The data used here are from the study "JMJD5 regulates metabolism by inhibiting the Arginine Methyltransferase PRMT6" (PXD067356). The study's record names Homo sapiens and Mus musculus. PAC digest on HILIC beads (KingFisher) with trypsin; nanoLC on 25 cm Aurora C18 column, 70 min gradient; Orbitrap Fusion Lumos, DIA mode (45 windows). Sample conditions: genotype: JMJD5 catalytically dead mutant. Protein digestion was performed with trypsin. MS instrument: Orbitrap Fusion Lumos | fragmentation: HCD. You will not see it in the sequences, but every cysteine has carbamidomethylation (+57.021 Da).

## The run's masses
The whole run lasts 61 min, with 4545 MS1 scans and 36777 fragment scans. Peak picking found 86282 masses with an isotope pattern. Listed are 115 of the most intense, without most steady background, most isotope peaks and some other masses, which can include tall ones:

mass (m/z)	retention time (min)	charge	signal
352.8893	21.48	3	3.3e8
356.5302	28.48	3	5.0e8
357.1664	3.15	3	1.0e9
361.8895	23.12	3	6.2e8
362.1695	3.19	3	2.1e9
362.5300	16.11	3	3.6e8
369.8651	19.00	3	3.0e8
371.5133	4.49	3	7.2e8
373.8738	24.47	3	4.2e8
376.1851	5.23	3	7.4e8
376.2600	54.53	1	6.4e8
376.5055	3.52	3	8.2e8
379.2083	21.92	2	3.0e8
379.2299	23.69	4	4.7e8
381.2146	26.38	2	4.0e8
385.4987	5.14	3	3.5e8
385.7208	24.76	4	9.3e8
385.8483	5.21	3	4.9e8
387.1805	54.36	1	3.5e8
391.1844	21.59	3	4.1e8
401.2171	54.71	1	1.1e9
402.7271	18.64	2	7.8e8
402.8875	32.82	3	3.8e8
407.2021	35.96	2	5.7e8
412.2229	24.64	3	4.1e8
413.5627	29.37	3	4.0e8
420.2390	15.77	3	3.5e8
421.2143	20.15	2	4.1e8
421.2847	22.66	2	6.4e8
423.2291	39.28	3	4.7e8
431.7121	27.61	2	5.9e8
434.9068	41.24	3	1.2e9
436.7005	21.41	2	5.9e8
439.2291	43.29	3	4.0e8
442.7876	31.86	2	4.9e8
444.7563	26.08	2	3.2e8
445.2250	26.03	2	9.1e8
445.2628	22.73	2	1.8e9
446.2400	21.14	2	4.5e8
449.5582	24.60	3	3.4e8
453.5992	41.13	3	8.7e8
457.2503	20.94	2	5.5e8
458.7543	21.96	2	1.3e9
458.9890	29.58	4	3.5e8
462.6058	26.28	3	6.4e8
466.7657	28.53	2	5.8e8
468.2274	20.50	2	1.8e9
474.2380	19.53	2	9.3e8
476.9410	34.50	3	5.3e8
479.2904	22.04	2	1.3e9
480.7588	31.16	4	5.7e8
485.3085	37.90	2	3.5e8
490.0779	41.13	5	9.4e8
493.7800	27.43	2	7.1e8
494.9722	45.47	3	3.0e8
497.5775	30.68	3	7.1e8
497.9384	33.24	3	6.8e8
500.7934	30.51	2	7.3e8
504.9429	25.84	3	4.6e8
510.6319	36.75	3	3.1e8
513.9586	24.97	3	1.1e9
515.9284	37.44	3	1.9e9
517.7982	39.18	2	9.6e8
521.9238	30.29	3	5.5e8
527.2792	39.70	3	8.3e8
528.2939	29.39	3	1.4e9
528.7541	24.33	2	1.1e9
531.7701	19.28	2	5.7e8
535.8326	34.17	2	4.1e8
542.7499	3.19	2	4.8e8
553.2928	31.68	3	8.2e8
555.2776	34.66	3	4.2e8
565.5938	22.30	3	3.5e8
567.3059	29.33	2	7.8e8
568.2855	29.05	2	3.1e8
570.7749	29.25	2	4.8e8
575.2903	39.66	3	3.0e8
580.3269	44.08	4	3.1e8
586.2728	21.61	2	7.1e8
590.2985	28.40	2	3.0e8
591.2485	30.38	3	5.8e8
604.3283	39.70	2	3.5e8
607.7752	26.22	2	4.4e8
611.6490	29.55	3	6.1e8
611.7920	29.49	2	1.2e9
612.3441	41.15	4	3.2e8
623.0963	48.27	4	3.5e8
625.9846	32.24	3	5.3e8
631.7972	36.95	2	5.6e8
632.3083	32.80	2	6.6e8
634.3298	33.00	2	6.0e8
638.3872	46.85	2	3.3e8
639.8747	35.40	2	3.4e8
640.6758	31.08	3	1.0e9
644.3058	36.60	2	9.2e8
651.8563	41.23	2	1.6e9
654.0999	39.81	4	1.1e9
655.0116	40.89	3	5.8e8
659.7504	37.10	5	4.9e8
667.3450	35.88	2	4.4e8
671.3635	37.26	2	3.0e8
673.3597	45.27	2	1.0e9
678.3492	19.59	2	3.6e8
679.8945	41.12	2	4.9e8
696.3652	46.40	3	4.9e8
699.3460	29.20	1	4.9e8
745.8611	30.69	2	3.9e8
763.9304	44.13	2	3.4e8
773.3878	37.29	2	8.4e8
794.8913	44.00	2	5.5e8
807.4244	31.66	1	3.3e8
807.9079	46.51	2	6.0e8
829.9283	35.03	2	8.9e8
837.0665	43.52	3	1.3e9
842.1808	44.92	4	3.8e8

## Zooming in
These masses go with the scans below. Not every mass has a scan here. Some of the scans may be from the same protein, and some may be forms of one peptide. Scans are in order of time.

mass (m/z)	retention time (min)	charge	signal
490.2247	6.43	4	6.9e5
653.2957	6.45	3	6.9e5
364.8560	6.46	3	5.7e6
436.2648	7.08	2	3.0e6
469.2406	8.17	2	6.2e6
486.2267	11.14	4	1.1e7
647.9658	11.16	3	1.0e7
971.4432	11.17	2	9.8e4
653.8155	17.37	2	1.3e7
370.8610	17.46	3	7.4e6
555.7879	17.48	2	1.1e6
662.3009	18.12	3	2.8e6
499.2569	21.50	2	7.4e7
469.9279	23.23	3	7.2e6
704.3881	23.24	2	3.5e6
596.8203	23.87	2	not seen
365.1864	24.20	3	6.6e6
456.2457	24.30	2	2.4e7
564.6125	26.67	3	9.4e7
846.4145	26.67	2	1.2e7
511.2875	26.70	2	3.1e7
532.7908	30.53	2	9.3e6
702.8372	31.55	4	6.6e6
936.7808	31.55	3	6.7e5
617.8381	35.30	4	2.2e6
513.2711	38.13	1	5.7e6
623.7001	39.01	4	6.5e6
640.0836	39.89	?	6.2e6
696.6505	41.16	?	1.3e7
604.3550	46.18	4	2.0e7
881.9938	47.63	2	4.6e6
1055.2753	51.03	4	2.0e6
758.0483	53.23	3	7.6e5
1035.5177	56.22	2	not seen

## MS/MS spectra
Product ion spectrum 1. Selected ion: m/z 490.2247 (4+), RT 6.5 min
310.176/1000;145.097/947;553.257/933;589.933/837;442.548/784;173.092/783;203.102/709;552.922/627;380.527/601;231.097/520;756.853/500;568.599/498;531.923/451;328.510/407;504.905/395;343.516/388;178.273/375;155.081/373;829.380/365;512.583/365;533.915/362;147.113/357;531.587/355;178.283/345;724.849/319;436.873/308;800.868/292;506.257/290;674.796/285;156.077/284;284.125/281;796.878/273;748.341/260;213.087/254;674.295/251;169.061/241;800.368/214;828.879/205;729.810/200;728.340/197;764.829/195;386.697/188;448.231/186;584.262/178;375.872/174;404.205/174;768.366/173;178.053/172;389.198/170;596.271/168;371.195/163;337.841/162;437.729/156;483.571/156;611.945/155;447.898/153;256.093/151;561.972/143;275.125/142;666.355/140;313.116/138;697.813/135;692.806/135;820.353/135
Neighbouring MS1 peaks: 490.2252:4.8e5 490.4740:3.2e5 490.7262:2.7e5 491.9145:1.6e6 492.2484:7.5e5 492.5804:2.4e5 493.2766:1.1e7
Peaks accounted for:
mz,ion
147.113,y(1)
310.176,y(2)
666.355,y(5)
728.340,y(14)^2
756.853,y(15)^2
504.905,y(15)^3
800.368,y(16)^2
533.915,y(16)^3
828.879,y(17)^2
552.922,y(17)^3
173.092,b(2)
724.849,y(15)-CH4SO^2
748.341,y(15)-NH3^2
768.366,y(16)-CH4SO^2
796.878,y(17)-CH4SO^2
155.081,b(2)-H2O
284.125,b(3)-H2O
829.380,b(9)-CH4SO
145.097,a(2)
553.257,y(17)^3 13C
800.868,y(16)^2 13C
Ranked matches: {"ATEGSGSM[Oxidation]RGGGGGNAREYK": "90%"}
From: E3 UFM1-protein ligase 1 (UFL1, O94874)

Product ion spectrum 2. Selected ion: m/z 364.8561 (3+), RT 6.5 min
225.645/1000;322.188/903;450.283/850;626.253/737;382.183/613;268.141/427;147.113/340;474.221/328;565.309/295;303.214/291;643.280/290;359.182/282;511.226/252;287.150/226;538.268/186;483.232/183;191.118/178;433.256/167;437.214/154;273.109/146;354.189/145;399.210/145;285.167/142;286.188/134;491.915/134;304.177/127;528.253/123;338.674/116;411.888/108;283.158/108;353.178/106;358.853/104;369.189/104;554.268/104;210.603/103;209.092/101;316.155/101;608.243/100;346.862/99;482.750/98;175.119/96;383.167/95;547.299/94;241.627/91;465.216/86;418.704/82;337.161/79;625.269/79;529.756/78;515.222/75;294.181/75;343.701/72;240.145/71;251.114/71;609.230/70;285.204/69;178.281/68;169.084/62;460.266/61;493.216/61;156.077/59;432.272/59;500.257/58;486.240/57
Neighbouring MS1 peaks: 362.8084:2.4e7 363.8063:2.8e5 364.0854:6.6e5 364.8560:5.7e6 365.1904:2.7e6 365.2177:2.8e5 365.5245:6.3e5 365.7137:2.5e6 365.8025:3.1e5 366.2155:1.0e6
Peaks accounted for:
mz,ion
147.113,y(1)
303.214,y(2)
450.283,y(3)
225.645,y(3)^2
565.309,y(4)
283.158,y(4)^2
482.750,y(7)^2
285.167,b(2)
399.210,b(3)
528.253,b(4)
643.280,b(5)
285.204,y(2)-H2O
286.188,y(2)-NH3
432.272,y(3)-H2O
433.256,y(3)-NH3
547.299,y(4)-H2O
338.674,y(5)-H2O^2
268.141,b(2)-NH3
382.183,b(3)-NH3
511.226,b(4)-NH3
625.269,b(5)-H2O
626.253,b(5)-NH3
465.216,b(7)-NH3^2
500.257,a(4)
358.853,prec-H2O^3
359.182,prec-NH3^3
304.177,int FR
515.222,int RNED
Ranked matches: {"QRNEDFRK": "99%"}
From: Protein Aster-A (GRAMD1A, Q96CP6) (or a close relative)

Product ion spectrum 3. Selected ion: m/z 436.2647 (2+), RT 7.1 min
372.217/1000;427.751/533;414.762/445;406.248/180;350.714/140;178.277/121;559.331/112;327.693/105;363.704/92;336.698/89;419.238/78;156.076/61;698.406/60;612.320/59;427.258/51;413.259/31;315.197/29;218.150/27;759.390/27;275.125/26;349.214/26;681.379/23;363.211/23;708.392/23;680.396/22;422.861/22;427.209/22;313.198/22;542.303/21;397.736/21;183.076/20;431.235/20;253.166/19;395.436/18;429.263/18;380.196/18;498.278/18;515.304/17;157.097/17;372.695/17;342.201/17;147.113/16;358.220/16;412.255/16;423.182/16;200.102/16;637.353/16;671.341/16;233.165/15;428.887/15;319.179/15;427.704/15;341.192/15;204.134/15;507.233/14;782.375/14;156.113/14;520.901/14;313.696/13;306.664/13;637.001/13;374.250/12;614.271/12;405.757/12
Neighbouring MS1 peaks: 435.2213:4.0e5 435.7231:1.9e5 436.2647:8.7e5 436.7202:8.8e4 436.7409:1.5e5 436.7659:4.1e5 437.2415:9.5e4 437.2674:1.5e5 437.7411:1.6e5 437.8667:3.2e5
Peaks accounted for:
mz,ion
147.113,y(1)
218.150,y(2)
374.250,y(3)
559.331,y(5)
358.220,y(6)^2
157.097,b(1)
313.198,b(2)
498.278,b(4)
327.693,b(5)^2
363.211,b(6)^2
542.303,y(5)-NH3
698.406,y(6)-NH3
637.353,b(5)-NH3
319.179,b(5)-NH3^2
708.392,b(6)-NH3
427.258,prec-H2O^2
427.751,prec-NH3^2
Ranked matches: {"[Carbamyl]-LRGQRAK": "85%"}
From: Small ribosomal subunit protein uS3 (RPS3, P23396)

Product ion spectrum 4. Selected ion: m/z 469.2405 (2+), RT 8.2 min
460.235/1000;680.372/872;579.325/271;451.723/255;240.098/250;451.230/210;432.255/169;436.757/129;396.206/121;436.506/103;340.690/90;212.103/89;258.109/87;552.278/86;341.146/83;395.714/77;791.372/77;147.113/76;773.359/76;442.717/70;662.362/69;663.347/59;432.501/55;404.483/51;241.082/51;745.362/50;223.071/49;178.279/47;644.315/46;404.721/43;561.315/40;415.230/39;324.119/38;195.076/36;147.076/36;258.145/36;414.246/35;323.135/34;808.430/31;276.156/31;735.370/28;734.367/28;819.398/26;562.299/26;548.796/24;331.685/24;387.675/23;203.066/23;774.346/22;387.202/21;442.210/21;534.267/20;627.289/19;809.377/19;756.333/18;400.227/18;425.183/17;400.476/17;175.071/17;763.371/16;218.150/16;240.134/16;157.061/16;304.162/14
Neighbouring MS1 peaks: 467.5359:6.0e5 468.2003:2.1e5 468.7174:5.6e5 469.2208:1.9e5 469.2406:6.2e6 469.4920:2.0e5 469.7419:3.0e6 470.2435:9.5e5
Peaks accounted for:
mz,ion
147.113,y(1)
276.156,y(2)
432.255,y(3)
579.325,y(4)
680.372,y(5)
340.690,y(5)^2
808.430,y(6)
404.721,y(6)^2
258.109,b(2)
791.372,b(6)
258.145,y(2)-H2O
414.246,y(3)-H2O
415.230,y(3)-NH3
561.315,y(4)-H2O
562.299,y(4)-NH3
662.362,y(5)-H2O
663.347,y(5)-NH3
331.685,y(5)-H2O^2
395.714,y(6)-H2O^2
396.206,y(6)-NH3^2
240.098,b(2)-H2O
241.082,b(2)-NH3
341.146,b(3)-H2O
644.315,b(5)-H2O
773.359,b(6)-H2O
774.346,b(6)-NH3
387.675,b(6)-NH3^2
763.371,a(6)
460.235,prec-H2O^2
534.267,int TFRE
Ranked matches: {"EQTFREK": "99%"}
From: 2-hydroxyacyl-CoA lyase 2 (ILVBL, A1L0T0)

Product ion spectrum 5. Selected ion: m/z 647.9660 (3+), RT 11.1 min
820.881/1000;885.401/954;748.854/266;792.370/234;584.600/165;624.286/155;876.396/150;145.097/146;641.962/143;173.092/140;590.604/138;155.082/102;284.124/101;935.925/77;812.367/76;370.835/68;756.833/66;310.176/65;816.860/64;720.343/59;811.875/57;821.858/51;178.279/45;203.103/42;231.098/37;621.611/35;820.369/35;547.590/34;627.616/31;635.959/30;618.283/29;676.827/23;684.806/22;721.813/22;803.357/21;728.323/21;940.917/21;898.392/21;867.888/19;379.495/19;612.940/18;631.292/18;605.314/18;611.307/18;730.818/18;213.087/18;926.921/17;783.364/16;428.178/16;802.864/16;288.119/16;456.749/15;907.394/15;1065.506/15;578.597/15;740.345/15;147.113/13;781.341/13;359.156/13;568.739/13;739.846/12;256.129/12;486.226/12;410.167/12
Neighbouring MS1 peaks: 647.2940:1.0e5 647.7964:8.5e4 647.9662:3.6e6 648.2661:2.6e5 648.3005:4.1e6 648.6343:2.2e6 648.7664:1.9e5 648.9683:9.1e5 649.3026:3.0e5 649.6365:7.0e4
Relative to scan 1, this peptide measures about 15.99 Da lighter. Recurring here: that scan's b(2), y(1) and y(2). Shifted by that mass, divided by the ion's charge: scan 1's y(14)^2 to 720.343, y(15)^2 to 748.854, y(16)^2 to 792.370, y(17)^2 to 820.881, y(17)^3 to 547.590.
Peaks accounted for:
mz,ion
147.113,y(1)
310.176,y(2)
1065.506,y(11)
611.307,y(12)^2
676.827,y(13)^2
720.343,y(14)^2
748.854,y(15)^2
792.370,y(16)^2
820.881,y(17)^2
547.590,y(17)^3
885.401,y(18)^2
590.604,y(18)^3
935.925,y(19)^2
624.286,y(19)^3
173.092,b(2)
359.156,b(4)
816.860,b(18)^2
898.392,b(19)^2
739.846,y(15)-H2O^2
740.345,y(15)-NH3^2
783.364,y(16)-H2O^2
811.875,y(17)-H2O^2
812.367,y(17)-NH3^2
876.396,y(18)-H2O^2
926.921,y(19)-H2O^2
155.082,b(2)-H2O
284.124,b(3)-H2O
428.178,b(5)-H2O
145.097,a(2)
641.962,prec-H2O^3
203.103,int TE-CO
213.087,int TE-H2O
231.098,int TE
288.119,int TEG
Ranked matches: {"ATEGSGSMRGGGGGNAREYK": "99%"}
From: E3 UFM1-protein ligase 1 (UFL1, O94874)

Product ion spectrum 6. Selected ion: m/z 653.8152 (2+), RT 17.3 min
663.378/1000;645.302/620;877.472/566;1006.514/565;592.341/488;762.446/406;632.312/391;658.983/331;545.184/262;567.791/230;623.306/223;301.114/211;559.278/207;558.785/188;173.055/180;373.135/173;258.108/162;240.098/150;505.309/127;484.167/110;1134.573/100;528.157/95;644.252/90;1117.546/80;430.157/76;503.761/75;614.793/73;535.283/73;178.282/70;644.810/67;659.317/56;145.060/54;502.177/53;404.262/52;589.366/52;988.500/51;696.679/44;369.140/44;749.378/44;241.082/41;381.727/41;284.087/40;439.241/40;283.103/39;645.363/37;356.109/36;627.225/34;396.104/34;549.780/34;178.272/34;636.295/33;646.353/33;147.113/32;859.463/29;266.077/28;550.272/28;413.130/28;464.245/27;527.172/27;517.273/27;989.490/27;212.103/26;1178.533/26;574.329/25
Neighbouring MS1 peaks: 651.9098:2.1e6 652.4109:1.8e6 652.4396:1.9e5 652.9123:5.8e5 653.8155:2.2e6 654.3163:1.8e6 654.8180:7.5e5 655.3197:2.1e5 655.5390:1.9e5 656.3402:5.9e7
Peaks accounted for:
mz,ion
147.113,y(1)
404.262,y(3)
505.309,y(4)
592.341,y(5)
663.378,y(6)
762.446,y(7)
381.727,y(7)^2
877.472,y(8)
439.241,y(8)^2
1006.514,y(9)
503.761,y(9)^2
1134.573,y(10)
567.791,y(10)^2
173.055,b(1)
301.114,b(2)
430.157,b(3)
545.184,b(4)
644.252,b(5)
574.329,y(5)-H2O
645.363,y(6)-H2O
646.353,y(6)-NH3
859.463,y(8)-H2O
988.500,y(9)-H2O
989.490,y(9)-NH3
1117.546,y(10)-NH3
558.785,y(10)-H2O^2
559.278,y(10)-NH3^2
283.103,b(2)-H2O
284.087,b(2)-NH3
413.130,b(3)-NH3
527.172,b(4)-H2O
528.157,b(4)-NH3
627.225,b(5)-NH3
145.060,a(1)
644.810,prec-H2O^2
645.302,prec-NH3^2
240.098,int QE-H2O
258.108,int QE
373.135,int QED
Ranked matches: {"[Carbamyl]-EQEDVASTTRK": "90%"}
From: E3 UFM1-protein ligase 1 (UFL1, O94874)

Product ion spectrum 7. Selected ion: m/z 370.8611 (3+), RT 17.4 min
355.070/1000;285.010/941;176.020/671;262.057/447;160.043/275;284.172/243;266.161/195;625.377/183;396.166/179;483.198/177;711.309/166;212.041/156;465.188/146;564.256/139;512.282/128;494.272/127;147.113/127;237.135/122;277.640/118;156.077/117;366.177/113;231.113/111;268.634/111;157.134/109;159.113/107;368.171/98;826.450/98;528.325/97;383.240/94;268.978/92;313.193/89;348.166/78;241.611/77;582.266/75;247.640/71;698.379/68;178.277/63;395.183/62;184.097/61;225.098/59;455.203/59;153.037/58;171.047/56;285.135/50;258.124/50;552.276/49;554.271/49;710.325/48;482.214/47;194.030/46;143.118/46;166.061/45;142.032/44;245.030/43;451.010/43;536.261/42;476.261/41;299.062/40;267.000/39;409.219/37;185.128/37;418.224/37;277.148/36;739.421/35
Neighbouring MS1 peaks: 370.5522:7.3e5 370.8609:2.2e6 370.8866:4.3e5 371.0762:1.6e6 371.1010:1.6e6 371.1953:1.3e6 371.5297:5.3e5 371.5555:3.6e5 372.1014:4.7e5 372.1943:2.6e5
Peaks accounted for:
mz,ion
147.113,y(1)
284.172,y(2)
383.240,y(3)
512.282,y(4)
698.379,y(6)
418.224,y(7)^2
266.161,y(2)-H2O
494.272,y(4)-H2O
247.640,y(4)-H2O^2
409.219,y(7)-H2O^2
258.124,b(2)-H2O
395.183,b(3)-H2O
396.166,b(3)-NH3
482.214,b(4)-H2O
483.198,b(4)-NH3
241.611,b(4)-H2O^2
582.266,b(5)-NH3
710.325,b(6)-H2O
711.309,b(6)-NH3
348.166,int EVH-H2O
366.177,int EVH
Ranked matches: {"QFHSVEVHK": "99%"}
From: Protein Aster-A (GRAMD1A, Q96CP6)

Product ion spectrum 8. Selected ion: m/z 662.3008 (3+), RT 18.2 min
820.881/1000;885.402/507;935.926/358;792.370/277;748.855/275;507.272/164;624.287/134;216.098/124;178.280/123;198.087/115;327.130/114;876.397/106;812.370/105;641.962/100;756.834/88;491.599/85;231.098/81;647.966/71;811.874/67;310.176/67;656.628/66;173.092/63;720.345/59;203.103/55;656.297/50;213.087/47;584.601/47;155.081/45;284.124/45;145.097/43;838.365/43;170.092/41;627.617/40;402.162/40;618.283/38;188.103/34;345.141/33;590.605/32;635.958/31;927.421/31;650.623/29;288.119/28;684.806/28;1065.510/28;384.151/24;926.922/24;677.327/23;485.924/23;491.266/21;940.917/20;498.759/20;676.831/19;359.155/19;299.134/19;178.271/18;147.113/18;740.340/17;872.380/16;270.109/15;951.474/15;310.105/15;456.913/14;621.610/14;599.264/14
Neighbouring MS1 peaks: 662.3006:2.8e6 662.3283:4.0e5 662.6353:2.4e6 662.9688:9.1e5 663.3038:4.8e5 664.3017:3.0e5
Relative to scan 5, this peptide measures about 43.00 Da heavier. The peaks in common include scan 5's y(14)^2, y(15)^2, y(16)^2, y(17)^2, y(18)^2, y(18)^3, y(19)^2 and y(19)^3. Moved by the same mass, divided by the ion's charge: scan 5's b(2) to 216.098, b(4) to 402.162, b(18)^2 to 838.365.
Peaks accounted for:
mz,ion
147.113,y(1)
310.176,y(2)
951.474,y(9)
1065.510,y(11)
676.831,y(13)^2
720.345,y(14)^2
748.855,y(15)^2
792.370,y(16)^2
820.881,y(17)^2
885.402,y(18)^2
590.605,y(18)^3
935.926,y(19)^2
624.287,y(19)^3
216.098,b(2)
345.141,b(3)
402.162,b(4)
838.365,b(18)^2
740.340,y(15)-NH3^2
811.874,y(17)-H2O^2
812.370,y(17)-NH3^2
876.397,y(18)-H2O^2
926.922,y(19)-H2O^2
927.421,y(19)-NH3^2
198.087,b(2)-H2O
327.130,b(3)-H2O
384.151,b(4)-H2O
188.103,a(2)
656.297,prec-H2O^3
656.628,prec-NH3^3
203.103,int TE-CO
213.087,int TE-H2O
231.098,int TE
270.109,int TEG-H2O
288.119,int TEG
677.327,y(13)^2 13C
Ranked matches: {"[Carbamyl]-ATEGSGSMRGGGGGNAREYK": "80%"}
From: E3 UFM1-protein ligase 1 (UFL1, O94874), if the peptide is right

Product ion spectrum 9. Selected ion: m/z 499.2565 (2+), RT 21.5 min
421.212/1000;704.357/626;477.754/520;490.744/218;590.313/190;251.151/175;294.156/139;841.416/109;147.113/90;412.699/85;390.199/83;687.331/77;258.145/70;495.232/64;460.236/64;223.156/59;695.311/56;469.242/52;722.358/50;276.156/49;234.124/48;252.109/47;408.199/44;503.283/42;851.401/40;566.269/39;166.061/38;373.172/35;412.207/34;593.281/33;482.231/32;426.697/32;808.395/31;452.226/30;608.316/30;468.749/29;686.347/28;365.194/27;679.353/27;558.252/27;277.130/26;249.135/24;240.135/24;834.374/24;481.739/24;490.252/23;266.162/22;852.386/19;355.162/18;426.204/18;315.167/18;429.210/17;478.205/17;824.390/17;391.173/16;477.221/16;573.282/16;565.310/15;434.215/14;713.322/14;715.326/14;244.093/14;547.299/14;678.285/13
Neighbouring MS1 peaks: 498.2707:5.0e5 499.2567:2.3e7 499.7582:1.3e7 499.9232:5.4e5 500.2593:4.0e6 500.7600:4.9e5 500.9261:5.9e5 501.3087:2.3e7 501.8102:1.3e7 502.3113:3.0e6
Peaks accounted for:
mz,ion
147.113,y(1)
276.156,y(2)
390.199,y(3)
503.283,y(4)
590.313,y(5)
704.357,y(6)
841.416,y(7)
421.212,y(7)^2
294.156,b(2)
408.199,b(3)
495.232,b(4)
608.316,b(5)
722.358,b(6)
851.401,b(7)
426.204,b(7)^2
258.145,y(2)-H2O
373.172,y(3)-NH3
686.347,y(6)-H2O
687.331,y(6)-NH3
824.390,y(7)-NH3
412.207,y(7)-H2O^2
412.699,y(7)-NH3^2
391.173,b(3)-NH3
477.221,b(4)-H2O
478.205,b(4)-NH3
834.374,b(7)-NH3
266.162,a(2)
490.252,prec-H2O^2
490.744,prec-NH3^2
244.093,int NE
252.109,int HN
315.167,int NSL
429.210,int NSLN
452.226,int HNSL
Ranked matches: {"[Carbamyl]-LHNSLNEK": "85%"}
From: E3 UFM1-protein ligase 1 (UFL1, O94874)

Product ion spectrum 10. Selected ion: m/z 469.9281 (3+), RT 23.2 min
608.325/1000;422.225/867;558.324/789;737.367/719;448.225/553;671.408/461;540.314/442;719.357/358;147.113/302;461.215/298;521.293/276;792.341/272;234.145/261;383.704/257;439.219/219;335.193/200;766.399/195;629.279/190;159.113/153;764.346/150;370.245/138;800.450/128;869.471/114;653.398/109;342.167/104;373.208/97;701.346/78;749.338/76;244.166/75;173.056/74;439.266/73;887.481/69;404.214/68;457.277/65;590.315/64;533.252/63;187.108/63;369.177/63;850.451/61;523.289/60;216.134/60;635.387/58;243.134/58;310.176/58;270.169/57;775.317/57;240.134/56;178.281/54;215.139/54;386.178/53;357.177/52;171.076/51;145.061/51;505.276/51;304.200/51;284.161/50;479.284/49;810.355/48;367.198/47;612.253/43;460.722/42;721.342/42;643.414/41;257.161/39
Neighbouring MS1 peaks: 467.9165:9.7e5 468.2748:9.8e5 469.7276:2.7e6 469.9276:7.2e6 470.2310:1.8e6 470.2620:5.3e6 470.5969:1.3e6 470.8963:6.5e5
Peaks accounted for:
mz,ion
147.113,y(1)
234.145,y(2)
335.193,y(3)
422.225,y(4)
521.293,y(5)
608.325,y(6)
737.367,y(7)
850.451,y(8)
257.161,b(2)
370.245,b(3)
457.277,b(4)
558.324,b(5)
671.408,b(6)
800.450,b(7)
887.481,b(8)
216.134,y(2)-H2O
404.214,y(4)-H2O
590.315,y(6)-H2O
719.357,y(7)-H2O
240.134,b(2)-NH3
439.266,b(4)-H2O
540.314,b(5)-H2O
653.398,b(6)-H2O
869.471,b(8)-H2O
643.414,a(6)
159.113,int SV-CO
187.108,int SV
215.139,int TL
243.134,int LE
Ranked matches: {"KQISTLESVSTSK": "99%"}
From: E3 UFM1-protein ligase 1 (UFL1, O94874)

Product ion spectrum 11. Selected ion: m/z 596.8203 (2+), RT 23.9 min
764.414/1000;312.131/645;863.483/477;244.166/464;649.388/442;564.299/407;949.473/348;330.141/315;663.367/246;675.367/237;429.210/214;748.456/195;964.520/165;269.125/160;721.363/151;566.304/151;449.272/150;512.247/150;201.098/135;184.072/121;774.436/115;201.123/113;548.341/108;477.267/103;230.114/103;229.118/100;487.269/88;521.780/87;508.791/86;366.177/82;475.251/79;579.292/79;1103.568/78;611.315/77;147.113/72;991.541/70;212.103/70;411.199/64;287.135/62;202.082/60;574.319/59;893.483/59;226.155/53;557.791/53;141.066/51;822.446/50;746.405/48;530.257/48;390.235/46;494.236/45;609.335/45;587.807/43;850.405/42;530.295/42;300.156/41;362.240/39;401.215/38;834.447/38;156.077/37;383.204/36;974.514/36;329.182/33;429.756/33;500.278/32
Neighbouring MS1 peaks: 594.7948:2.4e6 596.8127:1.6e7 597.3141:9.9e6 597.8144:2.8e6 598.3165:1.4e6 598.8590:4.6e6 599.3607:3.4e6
Peaks accounted for:
mz,ion
147.113,y(1)
244.166,y(2)
609.335,y(5)
822.446,y(7)
893.483,y(8)
964.520,y(9)
229.118,b(2)
300.156,b(3)
721.363,b(7)
834.447,b(8)
949.473,b(9)
226.155,y(2)-H2O
201.123,a(2)
366.177,int HID
Ranked matches: {"VEAANVHIDPK": "99%"}
From: Cadherin-11 (CDH11, P55287)

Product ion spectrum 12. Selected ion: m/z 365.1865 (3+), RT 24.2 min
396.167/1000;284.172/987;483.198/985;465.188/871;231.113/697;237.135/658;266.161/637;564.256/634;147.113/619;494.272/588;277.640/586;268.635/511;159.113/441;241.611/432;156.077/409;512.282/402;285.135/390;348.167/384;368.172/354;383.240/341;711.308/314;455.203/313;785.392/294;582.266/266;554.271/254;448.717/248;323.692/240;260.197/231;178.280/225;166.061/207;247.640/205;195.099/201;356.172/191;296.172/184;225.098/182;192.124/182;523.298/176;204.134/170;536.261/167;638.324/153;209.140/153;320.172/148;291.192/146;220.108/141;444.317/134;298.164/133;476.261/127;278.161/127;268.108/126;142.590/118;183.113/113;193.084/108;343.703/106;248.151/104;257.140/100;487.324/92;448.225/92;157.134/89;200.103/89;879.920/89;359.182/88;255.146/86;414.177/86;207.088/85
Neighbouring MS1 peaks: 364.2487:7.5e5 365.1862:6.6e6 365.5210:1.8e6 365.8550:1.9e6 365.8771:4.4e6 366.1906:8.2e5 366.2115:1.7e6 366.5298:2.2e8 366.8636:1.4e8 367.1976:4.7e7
Relative to scan 7, the neutral mass is about 17.02 Da lighter. Shared peaks include that scan's y(1), y(2), y(3) and y(4).
Peaks accounted for:
mz,ion
147.113,y(1)
284.172,y(2)
142.590,y(2)^2
383.240,y(3)
192.124,y(3)^2
512.282,y(4)
396.167,b(3)
483.198,b(4)
582.266,b(5)
711.308,b(6)
266.161,y(2)-H2O
494.272,y(4)-H2O
247.640,y(4)-H2O^2
465.188,b(4)-H2O
564.256,b(5)-H2O
231.113,a(2)
368.172,a(3)
455.203,a(4)
554.271,a(5)
359.182,prec-H2O^3
207.088,int HS-H2O
209.140,int VH-CO
225.098,int HS
237.135,int VH
257.140,int FH-CO
285.135,int FH
Ranked matches: {"[Gln->pyro-Glu]-QFHSVEVHK": "99%"}
From: Protein Aster-A (GRAMD1A, Q96CP6)

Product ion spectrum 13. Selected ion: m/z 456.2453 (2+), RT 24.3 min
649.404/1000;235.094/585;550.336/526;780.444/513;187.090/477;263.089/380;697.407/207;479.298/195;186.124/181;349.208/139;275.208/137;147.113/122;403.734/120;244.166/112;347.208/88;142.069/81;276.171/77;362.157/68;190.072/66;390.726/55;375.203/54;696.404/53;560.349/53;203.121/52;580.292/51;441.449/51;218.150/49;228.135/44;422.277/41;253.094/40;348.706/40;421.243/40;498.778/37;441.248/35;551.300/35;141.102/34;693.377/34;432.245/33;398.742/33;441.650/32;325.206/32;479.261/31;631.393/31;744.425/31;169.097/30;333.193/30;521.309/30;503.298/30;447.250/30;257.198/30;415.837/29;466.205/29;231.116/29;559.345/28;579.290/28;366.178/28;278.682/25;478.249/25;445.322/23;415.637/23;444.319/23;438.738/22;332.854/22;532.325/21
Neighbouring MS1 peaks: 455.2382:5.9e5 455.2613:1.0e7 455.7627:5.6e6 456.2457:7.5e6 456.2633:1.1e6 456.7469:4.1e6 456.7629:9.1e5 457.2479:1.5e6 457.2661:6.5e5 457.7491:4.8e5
Peaks accounted for:
mz,ion
147.113,y(1)
275.208,y(2)
422.277,y(3)
479.298,y(4)
550.336,y(5)
649.404,y(6)
325.206,y(6)^2
780.444,y(7)
390.726,y(7)^2
263.089,b(2)
362.157,b(3)
257.198,y(2)-H2O
235.094,a(2)
203.121,int MV-CO
228.135,int VAG
231.116,int MV
276.171,int FK
333.193,int GFK
375.203,int VAGF
Ranked matches: {"MMVAGFKK": "99%"}
From: Heterogeneous nuclear ribonucleoprotein U (HNRNPU, Q00839)
Likely also present: NVHDLLAK/2 at m/z 455.26, with y(2) 218.150, y(4) 444.319, b(4) 466.205, y(5) 559.345, b(5) 579.290, y(6) 696.404

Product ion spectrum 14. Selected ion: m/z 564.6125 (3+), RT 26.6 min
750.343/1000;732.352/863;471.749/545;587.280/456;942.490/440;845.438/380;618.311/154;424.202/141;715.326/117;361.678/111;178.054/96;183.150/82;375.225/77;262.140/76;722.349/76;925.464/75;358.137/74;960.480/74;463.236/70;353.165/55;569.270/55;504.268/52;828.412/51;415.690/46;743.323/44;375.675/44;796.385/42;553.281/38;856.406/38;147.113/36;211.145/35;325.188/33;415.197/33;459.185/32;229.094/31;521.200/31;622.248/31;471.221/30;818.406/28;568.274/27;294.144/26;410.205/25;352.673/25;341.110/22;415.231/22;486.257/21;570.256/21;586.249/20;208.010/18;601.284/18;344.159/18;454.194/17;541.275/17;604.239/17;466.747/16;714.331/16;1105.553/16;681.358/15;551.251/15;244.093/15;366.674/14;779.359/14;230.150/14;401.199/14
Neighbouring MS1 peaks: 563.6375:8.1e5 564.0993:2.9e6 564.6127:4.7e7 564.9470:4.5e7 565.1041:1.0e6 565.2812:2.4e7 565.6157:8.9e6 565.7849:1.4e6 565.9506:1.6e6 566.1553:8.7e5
Peaks accounted for:
mz,ion
147.113,y(1)
262.140,y(2)
375.225,y(3)
504.268,y(4)
618.311,y(5)
732.352,y(6)
845.438,y(7)
942.490,y(8)
471.749,y(8)^2
1105.553,y(9)
553.281,y(9)^2
230.150,b(2)
415.231,b(4)
587.280,b(6)
294.144,b(6)^2
750.343,b(7)
375.675,b(7)^2
424.202,b(8)^2
960.480,b(9)
486.257,y(4)-H2O
601.284,y(5)-NH3
715.326,y(6)-NH3
828.412,y(7)-NH3
925.464,y(8)-NH3
463.236,y(8)-NH3^2
569.270,b(6)-H2O
570.256,b(6)-NH3
415.197,b(8)-H2O^2
415.690,b(8)-NH3^2
722.349,a(7)
183.150,int PL-CO
211.145,int PL
229.094,int NN
244.093,int NE
325.188,int PLN
344.159,int TGQG
358.137,int NNE
471.221,int LNNE
568.274,int PLNNE
681.358,int PLNNEL
Ranked matches: {"KTGQGDYPLNNELDK": "99%"}
From: E3 UFM1-protein ligase 1 (UFL1, O94874)

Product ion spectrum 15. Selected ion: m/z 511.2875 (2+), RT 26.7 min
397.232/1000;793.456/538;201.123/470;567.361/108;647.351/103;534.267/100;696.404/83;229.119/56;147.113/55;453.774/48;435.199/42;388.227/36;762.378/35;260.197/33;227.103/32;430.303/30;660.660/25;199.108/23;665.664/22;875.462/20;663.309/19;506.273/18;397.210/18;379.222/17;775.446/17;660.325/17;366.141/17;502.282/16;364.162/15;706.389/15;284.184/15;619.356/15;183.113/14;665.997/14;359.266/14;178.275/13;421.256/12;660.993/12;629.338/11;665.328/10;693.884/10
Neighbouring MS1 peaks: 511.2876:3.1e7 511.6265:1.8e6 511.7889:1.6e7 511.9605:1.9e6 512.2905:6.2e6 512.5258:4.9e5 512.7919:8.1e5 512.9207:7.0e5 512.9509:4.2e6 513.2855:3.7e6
Peaks accounted for:
mz,ion
147.113,y(1)
260.197,y(2)
359.266,y(3)
430.303,y(4)
567.361,y(5)
284.184,y(5)^2
696.404,y(6)
793.456,y(7)
397.232,y(7)^2
453.774,y(8)^2
229.119,b(2)
663.309,b(6)
762.378,b(7)
875.462,b(8)
775.446,y(7)-H2O
388.227,y(7)-H2O^2
201.123,a(2)
502.282,prec-H2O^2
199.108,int PE-CO
227.103,int PE
364.162,int PEH
421.256,int HAVL
435.199,int PEHA
534.267,int PEHAV
647.351,int PEHAVL
Ranked matches: {"DLPEHAVLK": "99%"}
From: Heterogeneous nuclear ribonucleoprotein U (HNRNPU, Q00839)

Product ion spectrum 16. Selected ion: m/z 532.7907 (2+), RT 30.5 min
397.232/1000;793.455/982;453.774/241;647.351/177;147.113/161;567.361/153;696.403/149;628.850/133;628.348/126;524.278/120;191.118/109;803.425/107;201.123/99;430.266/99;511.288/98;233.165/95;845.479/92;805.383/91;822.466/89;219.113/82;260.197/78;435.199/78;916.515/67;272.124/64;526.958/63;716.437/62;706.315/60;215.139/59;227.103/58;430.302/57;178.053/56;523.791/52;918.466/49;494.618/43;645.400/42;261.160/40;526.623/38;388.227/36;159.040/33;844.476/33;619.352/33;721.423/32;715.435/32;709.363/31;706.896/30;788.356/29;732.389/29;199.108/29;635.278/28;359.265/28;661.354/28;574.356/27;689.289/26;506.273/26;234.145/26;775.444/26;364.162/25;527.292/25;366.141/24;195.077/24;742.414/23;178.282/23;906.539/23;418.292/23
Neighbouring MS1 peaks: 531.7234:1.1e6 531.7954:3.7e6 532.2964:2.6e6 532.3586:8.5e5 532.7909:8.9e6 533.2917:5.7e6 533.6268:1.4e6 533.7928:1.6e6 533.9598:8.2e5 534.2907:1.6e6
Relative to scan 15, this peptide measures about 43.01 Da heavier. Recurring here: that scan's y(2), y(3), y(4), y(5), y(6), y(7), y(7)^2 and y(8)^2. Moved by the same mass: that scan's b(2) to 272.124, b(6) to 706.315, b(7) to 805.383, b(8) to 918.466.
Peaks accounted for:
mz,ion
147.113,y(1)
260.197,y(2)
359.265,y(3)
430.302,y(4)
567.361,y(5)
696.403,y(6)
793.455,y(7)
397.232,y(7)^2
906.539,y(8)
453.774,y(8)^2
159.040,b(1)
272.124,b(2)
635.278,b(5)
706.315,b(6)
805.383,b(7)
918.466,b(8)
775.444,y(7)-H2O
388.227,y(7)-H2O^2
524.278,prec-NH3^2
199.108,int PE-CO
227.103,int PE
364.162,int PEH
435.199,int PEHA
647.351,int PEHAVL
Ranked matches: {"[Carbamyl]-DLPEHAVLK": "85%"}
From: Heterogeneous nuclear ribonucleoprotein U (HNRNPU, Q00839)

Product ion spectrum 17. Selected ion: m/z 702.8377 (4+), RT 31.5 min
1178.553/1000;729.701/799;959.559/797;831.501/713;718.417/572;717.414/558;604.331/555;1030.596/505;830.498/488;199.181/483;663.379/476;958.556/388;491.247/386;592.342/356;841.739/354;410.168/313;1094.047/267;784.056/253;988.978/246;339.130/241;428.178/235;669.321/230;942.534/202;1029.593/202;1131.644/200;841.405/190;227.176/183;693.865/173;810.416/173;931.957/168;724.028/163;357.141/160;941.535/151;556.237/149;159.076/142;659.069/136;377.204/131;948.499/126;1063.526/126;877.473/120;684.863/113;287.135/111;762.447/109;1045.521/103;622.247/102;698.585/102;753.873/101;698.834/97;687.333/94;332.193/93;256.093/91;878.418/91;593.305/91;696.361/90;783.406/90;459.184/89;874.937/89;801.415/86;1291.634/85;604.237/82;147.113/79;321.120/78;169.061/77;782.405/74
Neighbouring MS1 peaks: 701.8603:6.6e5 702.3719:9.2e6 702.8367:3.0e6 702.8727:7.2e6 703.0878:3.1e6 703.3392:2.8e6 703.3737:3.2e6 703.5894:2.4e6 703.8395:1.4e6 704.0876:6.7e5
Against scan 6, this peptide measures about 1501.71 Da heavier. Recurring here: scan 6's y(1), y(5), y(6), y(7) and y(8).
Peaks accounted for:
mz,ion
147.113,y(1)
592.342,y(5)
663.379,y(6)
332.193,y(6)^2
762.447,y(7)
877.473,y(8)
696.361,y(12)^2
753.873,y(13)^2
810.416,y(14)^2
874.937,y(15)^2
931.957,y(16)^2
988.978,y(17)^2
1045.521,y(18)^2
1094.047,y(19)^2
729.701,y(19)^3
784.056,y(20)^3
841.405,y(22)^3
159.076,b(2)
287.135,b(3)
459.184,b(5)
622.247,b(6)
801.415,y(14)-H2O^2
604.237,b(6)-H2O
698.585,prec-NH3^4
698.834,prec-NH3^4 13C
841.739,y(22)^3 13C
Ranked matches: {"TGQGDYPLNNELDKEQEDVASTTRK": "99%"}
From: E3 UFM1-protein ligase 1 (UFL1, O94874)
Likely also present: EGSTAQLIINTEK/2 at m/z 702.37, with y(3) 377.204, y(4) 491.247, y(5) 604.331, b(7) 687.333, y(6) 717.414, y(7) 830.498, y(8) 958.556, y(9) 1029.593

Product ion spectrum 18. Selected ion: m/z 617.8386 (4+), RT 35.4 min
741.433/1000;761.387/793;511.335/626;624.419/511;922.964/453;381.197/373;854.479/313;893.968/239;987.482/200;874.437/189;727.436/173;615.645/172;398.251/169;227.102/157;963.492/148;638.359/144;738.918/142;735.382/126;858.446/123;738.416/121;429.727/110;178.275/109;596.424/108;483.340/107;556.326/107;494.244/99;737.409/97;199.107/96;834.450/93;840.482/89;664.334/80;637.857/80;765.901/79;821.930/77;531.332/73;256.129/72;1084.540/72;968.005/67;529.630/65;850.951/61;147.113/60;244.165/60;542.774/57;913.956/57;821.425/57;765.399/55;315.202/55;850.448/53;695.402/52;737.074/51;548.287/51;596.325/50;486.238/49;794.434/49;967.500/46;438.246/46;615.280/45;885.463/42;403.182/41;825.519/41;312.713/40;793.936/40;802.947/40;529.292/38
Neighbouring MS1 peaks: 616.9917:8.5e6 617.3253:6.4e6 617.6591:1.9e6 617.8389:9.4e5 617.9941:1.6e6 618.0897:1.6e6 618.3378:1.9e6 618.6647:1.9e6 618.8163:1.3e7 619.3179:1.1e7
Peaks accounted for:
mz,ion
147.113,y(1)
664.334,y(6)
761.387,y(7)
381.197,y(7)^2
987.482,y(9)
494.244,y(9)^2
874.437,y(16)^2
922.964,y(17)^2
615.645,y(17)^3
398.251,b(3)
511.335,b(4)
624.419,b(5)
312.713,b(5)^2
531.332,b(9)^2
741.433,b(13)^2
854.479,b(15)^2
913.956,y(17)-H2O^2
483.340,a(4)
596.424,a(5)
199.107,int PE-CO
227.102,int PE
256.129,int PGT
438.246,int PPSR
486.238,int PGTMV
615.280,int PGTMVE
Ranked matches: {"RLQLLPPSRPPPEPEPGTMVEK": "90%"}
From: Protein Aster-A (GRAMD1A, Q96CP6)

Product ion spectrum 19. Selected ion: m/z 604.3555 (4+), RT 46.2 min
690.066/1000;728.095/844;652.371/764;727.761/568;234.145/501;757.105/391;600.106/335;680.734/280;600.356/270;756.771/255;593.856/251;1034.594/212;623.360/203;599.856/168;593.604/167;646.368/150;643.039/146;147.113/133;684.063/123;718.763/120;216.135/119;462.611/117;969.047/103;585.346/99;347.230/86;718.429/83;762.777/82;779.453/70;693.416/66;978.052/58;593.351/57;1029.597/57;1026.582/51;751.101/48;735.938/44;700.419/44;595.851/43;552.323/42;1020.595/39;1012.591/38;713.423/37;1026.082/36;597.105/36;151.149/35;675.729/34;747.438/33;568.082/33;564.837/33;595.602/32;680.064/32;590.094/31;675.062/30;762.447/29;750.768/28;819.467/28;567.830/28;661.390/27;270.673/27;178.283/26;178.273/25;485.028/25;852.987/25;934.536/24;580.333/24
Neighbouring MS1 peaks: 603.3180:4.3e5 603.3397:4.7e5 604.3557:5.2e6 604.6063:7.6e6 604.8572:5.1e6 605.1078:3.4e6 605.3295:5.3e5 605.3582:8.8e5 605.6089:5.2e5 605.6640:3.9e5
Peaks accounted for:
mz,ion
147.113,y(1)
234.145,y(2)
347.230,y(3)
661.390,y(6)
1029.597,y(10)
593.351,y(11)^2
700.419,y(13)^2
735.938,y(14)^2
779.453,y(15)^2
852.987,y(16)^2
270.673,b(4)^2
564.837,b(10)^2
693.416,b(12)^2
462.611,b(12)^3
552.323,b(15)^3
585.346,b(16)^3
934.536,b(17)^2
623.360,b(17)^3
978.052,b(18)^2
652.371,b(18)^3
1034.594,b(19)^2
690.066,b(19)^3
727.761,b(20)^3
756.771,b(21)^3
216.135,y(2)-H2O
580.333,b(5)-NH3
819.467,b(15)-NH3^2
969.047,b(18)-H2O^2
1026.082,b(19)-NH3^2
599.856,prec-H2O^4
600.106,prec-NH3^4
600.356,prec-NH3^4 13C
728.095,b(20)^3 13C
757.105,b(21)^3 13C
1026.582,b(19)-NH3^2 13C
Ranked matches: {"[Carbamyl]-ARIRGLFSAITRPTAVNSLISK": "60%"}
From: E3 UFM1-protein ligase 1 (UFL1, O94874), if the peptide is right

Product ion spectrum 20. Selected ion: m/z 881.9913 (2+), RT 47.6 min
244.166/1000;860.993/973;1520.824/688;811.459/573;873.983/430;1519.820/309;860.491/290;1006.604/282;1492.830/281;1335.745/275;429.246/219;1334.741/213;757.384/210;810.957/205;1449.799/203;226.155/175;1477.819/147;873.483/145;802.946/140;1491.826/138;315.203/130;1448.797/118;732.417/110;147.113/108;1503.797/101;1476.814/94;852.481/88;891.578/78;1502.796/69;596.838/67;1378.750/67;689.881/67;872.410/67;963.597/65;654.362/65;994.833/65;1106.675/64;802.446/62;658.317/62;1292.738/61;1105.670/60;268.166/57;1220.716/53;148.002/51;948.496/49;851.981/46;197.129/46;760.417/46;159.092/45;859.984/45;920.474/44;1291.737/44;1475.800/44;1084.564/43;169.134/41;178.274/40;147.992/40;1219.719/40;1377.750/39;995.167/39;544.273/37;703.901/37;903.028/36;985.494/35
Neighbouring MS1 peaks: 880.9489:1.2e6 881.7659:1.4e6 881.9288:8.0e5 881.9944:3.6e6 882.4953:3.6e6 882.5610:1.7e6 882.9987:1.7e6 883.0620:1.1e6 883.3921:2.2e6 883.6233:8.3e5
Peaks accounted for:
mz,ion
147.113,y(1)
244.166,y(2)
315.203,y(3)
429.246,y(4)
544.273,y(5)
658.317,y(6)
757.384,y(7)
872.410,y(8)
985.494,y(9)
1084.564,y(10)
810.957,y(15)^2
891.578,b(8)
1006.604,b(9)
1105.670,b(10)
1219.719,b(11)
1334.741,b(12)
1448.797,b(13)
1519.820,b(14)
760.417,b(14)^2
226.155,y(2)-H2O
1335.745,y(12)-H2O
802.446,y(15)-NH3^2
1502.796,b(14)-NH3
1491.826,a(14)
873.483,prec-NH3^2
169.134,int PV-CO
197.129,int PV
268.166,int PVA
1106.675,b(10) 13C
1220.716,b(11) 13C
1449.799,b(13) 13C
1503.797,b(14)-NH3 13C
Ranked matches: {"[Carbamyl]-VPVAIRVLDVNDNAPK": "85%"}
From: Cadherin-11 (CDH11, P55287)

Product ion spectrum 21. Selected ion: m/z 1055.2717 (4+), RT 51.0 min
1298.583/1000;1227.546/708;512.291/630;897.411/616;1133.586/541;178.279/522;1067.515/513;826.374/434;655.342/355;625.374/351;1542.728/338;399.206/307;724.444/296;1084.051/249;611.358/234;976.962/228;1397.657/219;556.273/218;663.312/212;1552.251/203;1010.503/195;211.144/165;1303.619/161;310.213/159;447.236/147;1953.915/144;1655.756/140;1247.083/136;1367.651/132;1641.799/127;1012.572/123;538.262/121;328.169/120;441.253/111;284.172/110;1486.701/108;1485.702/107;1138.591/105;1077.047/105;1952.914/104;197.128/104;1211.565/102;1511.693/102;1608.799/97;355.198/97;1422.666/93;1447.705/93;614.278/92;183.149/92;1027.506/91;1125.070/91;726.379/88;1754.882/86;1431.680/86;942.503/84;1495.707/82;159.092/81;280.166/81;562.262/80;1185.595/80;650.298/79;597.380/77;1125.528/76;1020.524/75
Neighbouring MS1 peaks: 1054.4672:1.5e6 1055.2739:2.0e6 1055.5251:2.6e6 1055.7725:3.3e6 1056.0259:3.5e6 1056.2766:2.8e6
Peaks accounted for:
mz,ion
284.172,y(2)
447.236,y(3)
562.262,y(4)
663.312,y(5)
826.374,y(6)
897.411,y(7)
1010.503,y(8)
1067.515,y(9)
1227.546,y(10)
614.278,y(10)^2
1298.583,y(11)
1397.657,y(12)
1511.693,y(13)
1655.756,y(15)
1952.914,y(18)
976.962,y(18)^2
1447.705,y(26)^2
1027.506,y(27)^3
1303.619,y(36)^3
211.144,b(2)
310.213,b(3)
441.253,b(4)
512.291,b(5)
625.374,b(6)
724.444,b(7)
1138.591,b(12)
1084.051,b(20)^2
1133.586,b(21)^2
1125.070,b(21)-NH3^2
183.149,a(2)
597.380,a(6)
197.128,int PV
328.169,int PVM
355.198,int PSLG
399.206,int PVMA
556.273,int PSLGSN
611.358,int PVMALV
159.092,imm W
1953.915,y(18) 13C
Ranked matches: {"IPVMALVGNDAGWTQISREQVPSLGSNVACGLAYTDYHK": "99%"}
From: 2-hydroxyacyl-CoA lyase 2 (ILVBL, A1L0T0)

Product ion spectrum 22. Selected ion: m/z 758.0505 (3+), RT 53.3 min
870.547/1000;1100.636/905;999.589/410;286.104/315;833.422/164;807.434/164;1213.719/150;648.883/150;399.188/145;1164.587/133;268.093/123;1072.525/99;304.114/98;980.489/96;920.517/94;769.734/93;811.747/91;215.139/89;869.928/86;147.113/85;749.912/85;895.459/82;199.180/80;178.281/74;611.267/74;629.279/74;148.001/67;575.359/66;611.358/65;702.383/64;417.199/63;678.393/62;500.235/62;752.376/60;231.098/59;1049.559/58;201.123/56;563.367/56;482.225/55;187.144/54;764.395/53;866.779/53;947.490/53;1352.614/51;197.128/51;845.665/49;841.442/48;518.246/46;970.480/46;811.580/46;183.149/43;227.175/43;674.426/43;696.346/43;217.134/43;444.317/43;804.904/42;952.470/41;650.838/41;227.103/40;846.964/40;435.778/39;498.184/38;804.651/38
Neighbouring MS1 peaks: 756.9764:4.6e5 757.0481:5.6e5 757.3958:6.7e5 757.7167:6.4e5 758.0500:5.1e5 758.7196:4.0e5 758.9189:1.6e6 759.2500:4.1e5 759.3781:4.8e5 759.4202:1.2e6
Peaks accounted for:
mz,ion
147.113,y(1)
563.367,y(4)
678.393,y(5)
807.434,y(6)
920.517,y(7)
1049.559,y(8)
1164.587,y(9)
1072.525,y(17)^2
702.383,b(6)
833.422,b(7)
980.489,b(8)
1352.614,b(11)
752.376,prec-NH3^3
Ranked matches: {"KPEISFMFQDEIEDFLRK": "99%"}
From: E3 UFM1-protein ligase 1 (UFL1, O94874)
Likely also present: DSTLTEPVVMALLK/2 at m/z 758.92, with b(3) 304.114, b(4) 417.199, y(4) 444.317, b(5) 518.246, y(5) 575.359, y(6) 674.426, y(8) 870.547, y(9) 999.589, y(10) 1100.636, y(11) 1213.719

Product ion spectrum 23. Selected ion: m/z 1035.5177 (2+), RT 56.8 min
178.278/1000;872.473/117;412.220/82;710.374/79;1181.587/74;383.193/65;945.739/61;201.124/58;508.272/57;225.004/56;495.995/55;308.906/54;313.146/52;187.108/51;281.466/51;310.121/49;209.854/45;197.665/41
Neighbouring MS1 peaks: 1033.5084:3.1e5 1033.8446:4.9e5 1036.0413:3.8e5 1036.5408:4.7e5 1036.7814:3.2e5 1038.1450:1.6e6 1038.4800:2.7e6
Peaks accounted for: none
Ranked matches: none found

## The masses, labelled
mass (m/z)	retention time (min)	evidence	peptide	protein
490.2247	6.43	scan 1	ATEGSGSM[Oxidation]RGGGGGNAREYK	UFL1
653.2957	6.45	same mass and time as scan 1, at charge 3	ATEGSGSM[Oxidation]RGGGGGNAREYK	UFL1
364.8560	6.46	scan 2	QRNEDFRK	GRAMD1A (or a close relative)
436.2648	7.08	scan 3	[Carbamyl]-LRGQRAK	RPS3
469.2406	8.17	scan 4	EQTFREK	ILVBL
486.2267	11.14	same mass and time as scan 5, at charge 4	ATEGSGSMRGGGGGNAREYK	UFL1
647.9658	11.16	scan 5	ATEGSGSMRGGGGGNAREYK	UFL1
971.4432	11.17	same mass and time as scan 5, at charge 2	ATEGSGSMRGGGGGNAREYK	UFL1
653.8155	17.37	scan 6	[Carbamyl]-EQEDVASTTRK	UFL1
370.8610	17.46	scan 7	QFHSVEVHK	GRAMD1A
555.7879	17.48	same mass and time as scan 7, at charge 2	QFHSVEVHK	GRAMD1A
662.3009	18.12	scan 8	[Carbamyl]-ATEGSGSMRGGGGGNAREYK (uncertain)	UFL1, if the peptide is right
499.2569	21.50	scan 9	[Carbamyl]-LHNSLNEK	UFL1
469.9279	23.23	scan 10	KQISTLESVSTSK	UFL1
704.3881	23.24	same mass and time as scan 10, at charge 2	KQISTLESVSTSK	UFL1
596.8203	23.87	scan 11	VEAANVHIDPK	CDH11
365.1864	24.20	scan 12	[Gln->pyro-Glu]-QFHSVEVHK	GRAMD1A
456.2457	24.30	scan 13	MMVAGFKK	HNRNPU
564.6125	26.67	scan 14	KTGQGDYPLNNELDK	UFL1
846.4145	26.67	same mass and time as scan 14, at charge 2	KTGQGDYPLNNELDK	UFL1
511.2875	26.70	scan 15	DLPEHAVLK	HNRNPU
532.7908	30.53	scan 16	[Carbamyl]-DLPEHAVLK	HNRNPU
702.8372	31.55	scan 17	TGQGDYPLNNELDKEQEDVASTTRK	UFL1
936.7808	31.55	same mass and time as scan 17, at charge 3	TGQGDYPLNNELDKEQEDVASTTRK	UFL1
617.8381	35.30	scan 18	RLQLLPPSRPPPEPEPGTMVEK	GRAMD1A
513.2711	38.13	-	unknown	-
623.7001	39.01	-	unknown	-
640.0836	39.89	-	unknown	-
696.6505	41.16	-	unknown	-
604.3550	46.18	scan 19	[Carbamyl]-ARIRGLFSAITRPTAVNSLISK (uncertain)	UFL1, if the peptide is right
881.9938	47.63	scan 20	[Carbamyl]-VPVAIRVLDVNDNAPK	CDH11
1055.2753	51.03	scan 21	IPVMALVGNDAGWTQISREQVPSLGSNVACGLAYTDYHK	ILVBL
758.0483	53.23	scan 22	KPEISFMFQDEIEDFLRK	UFL1
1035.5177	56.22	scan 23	unknown	-

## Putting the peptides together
- Scans 1, 5, 6, 9, 10, 14, 17 and 22: 7 peptides of E3 UFM1-protein ligase 1 (UFL1, O94874). These scans cover residues 402-414, 425-444, 471-488, 626-633 and 745-770 of its 794 residues. Scans 8 and 19 may belong here too.
- Scans 2, 7, 12 and 18: 3 peptides of Protein Aster-A (GRAMD1A, Q96CP6). These scans cover residues 22-43, 88-95 and 672-680 of its 724 residues. 1 of the peptides could also come from a close relative.
- Scans 4 and 21: 2 peptides of 2-hydroxyacyl-CoA lyase 2 (ILVBL, A1L0T0). These scans cover residues 430-436 and 539-577 of its 632 residues.
- Scans 11 and 20: 2 peptides of Cadherin-11 (CDH11, P55287). These scans cover residues 347-357 and 472-487 of its 796 residues.
- Scans 13, 15 and 16: 2 peptides of Heterogeneous nuclear ribonucleoprotein U (HNRNPU, Q00839). These scans cover residues 537-544 and 627-635 of its 825 residues.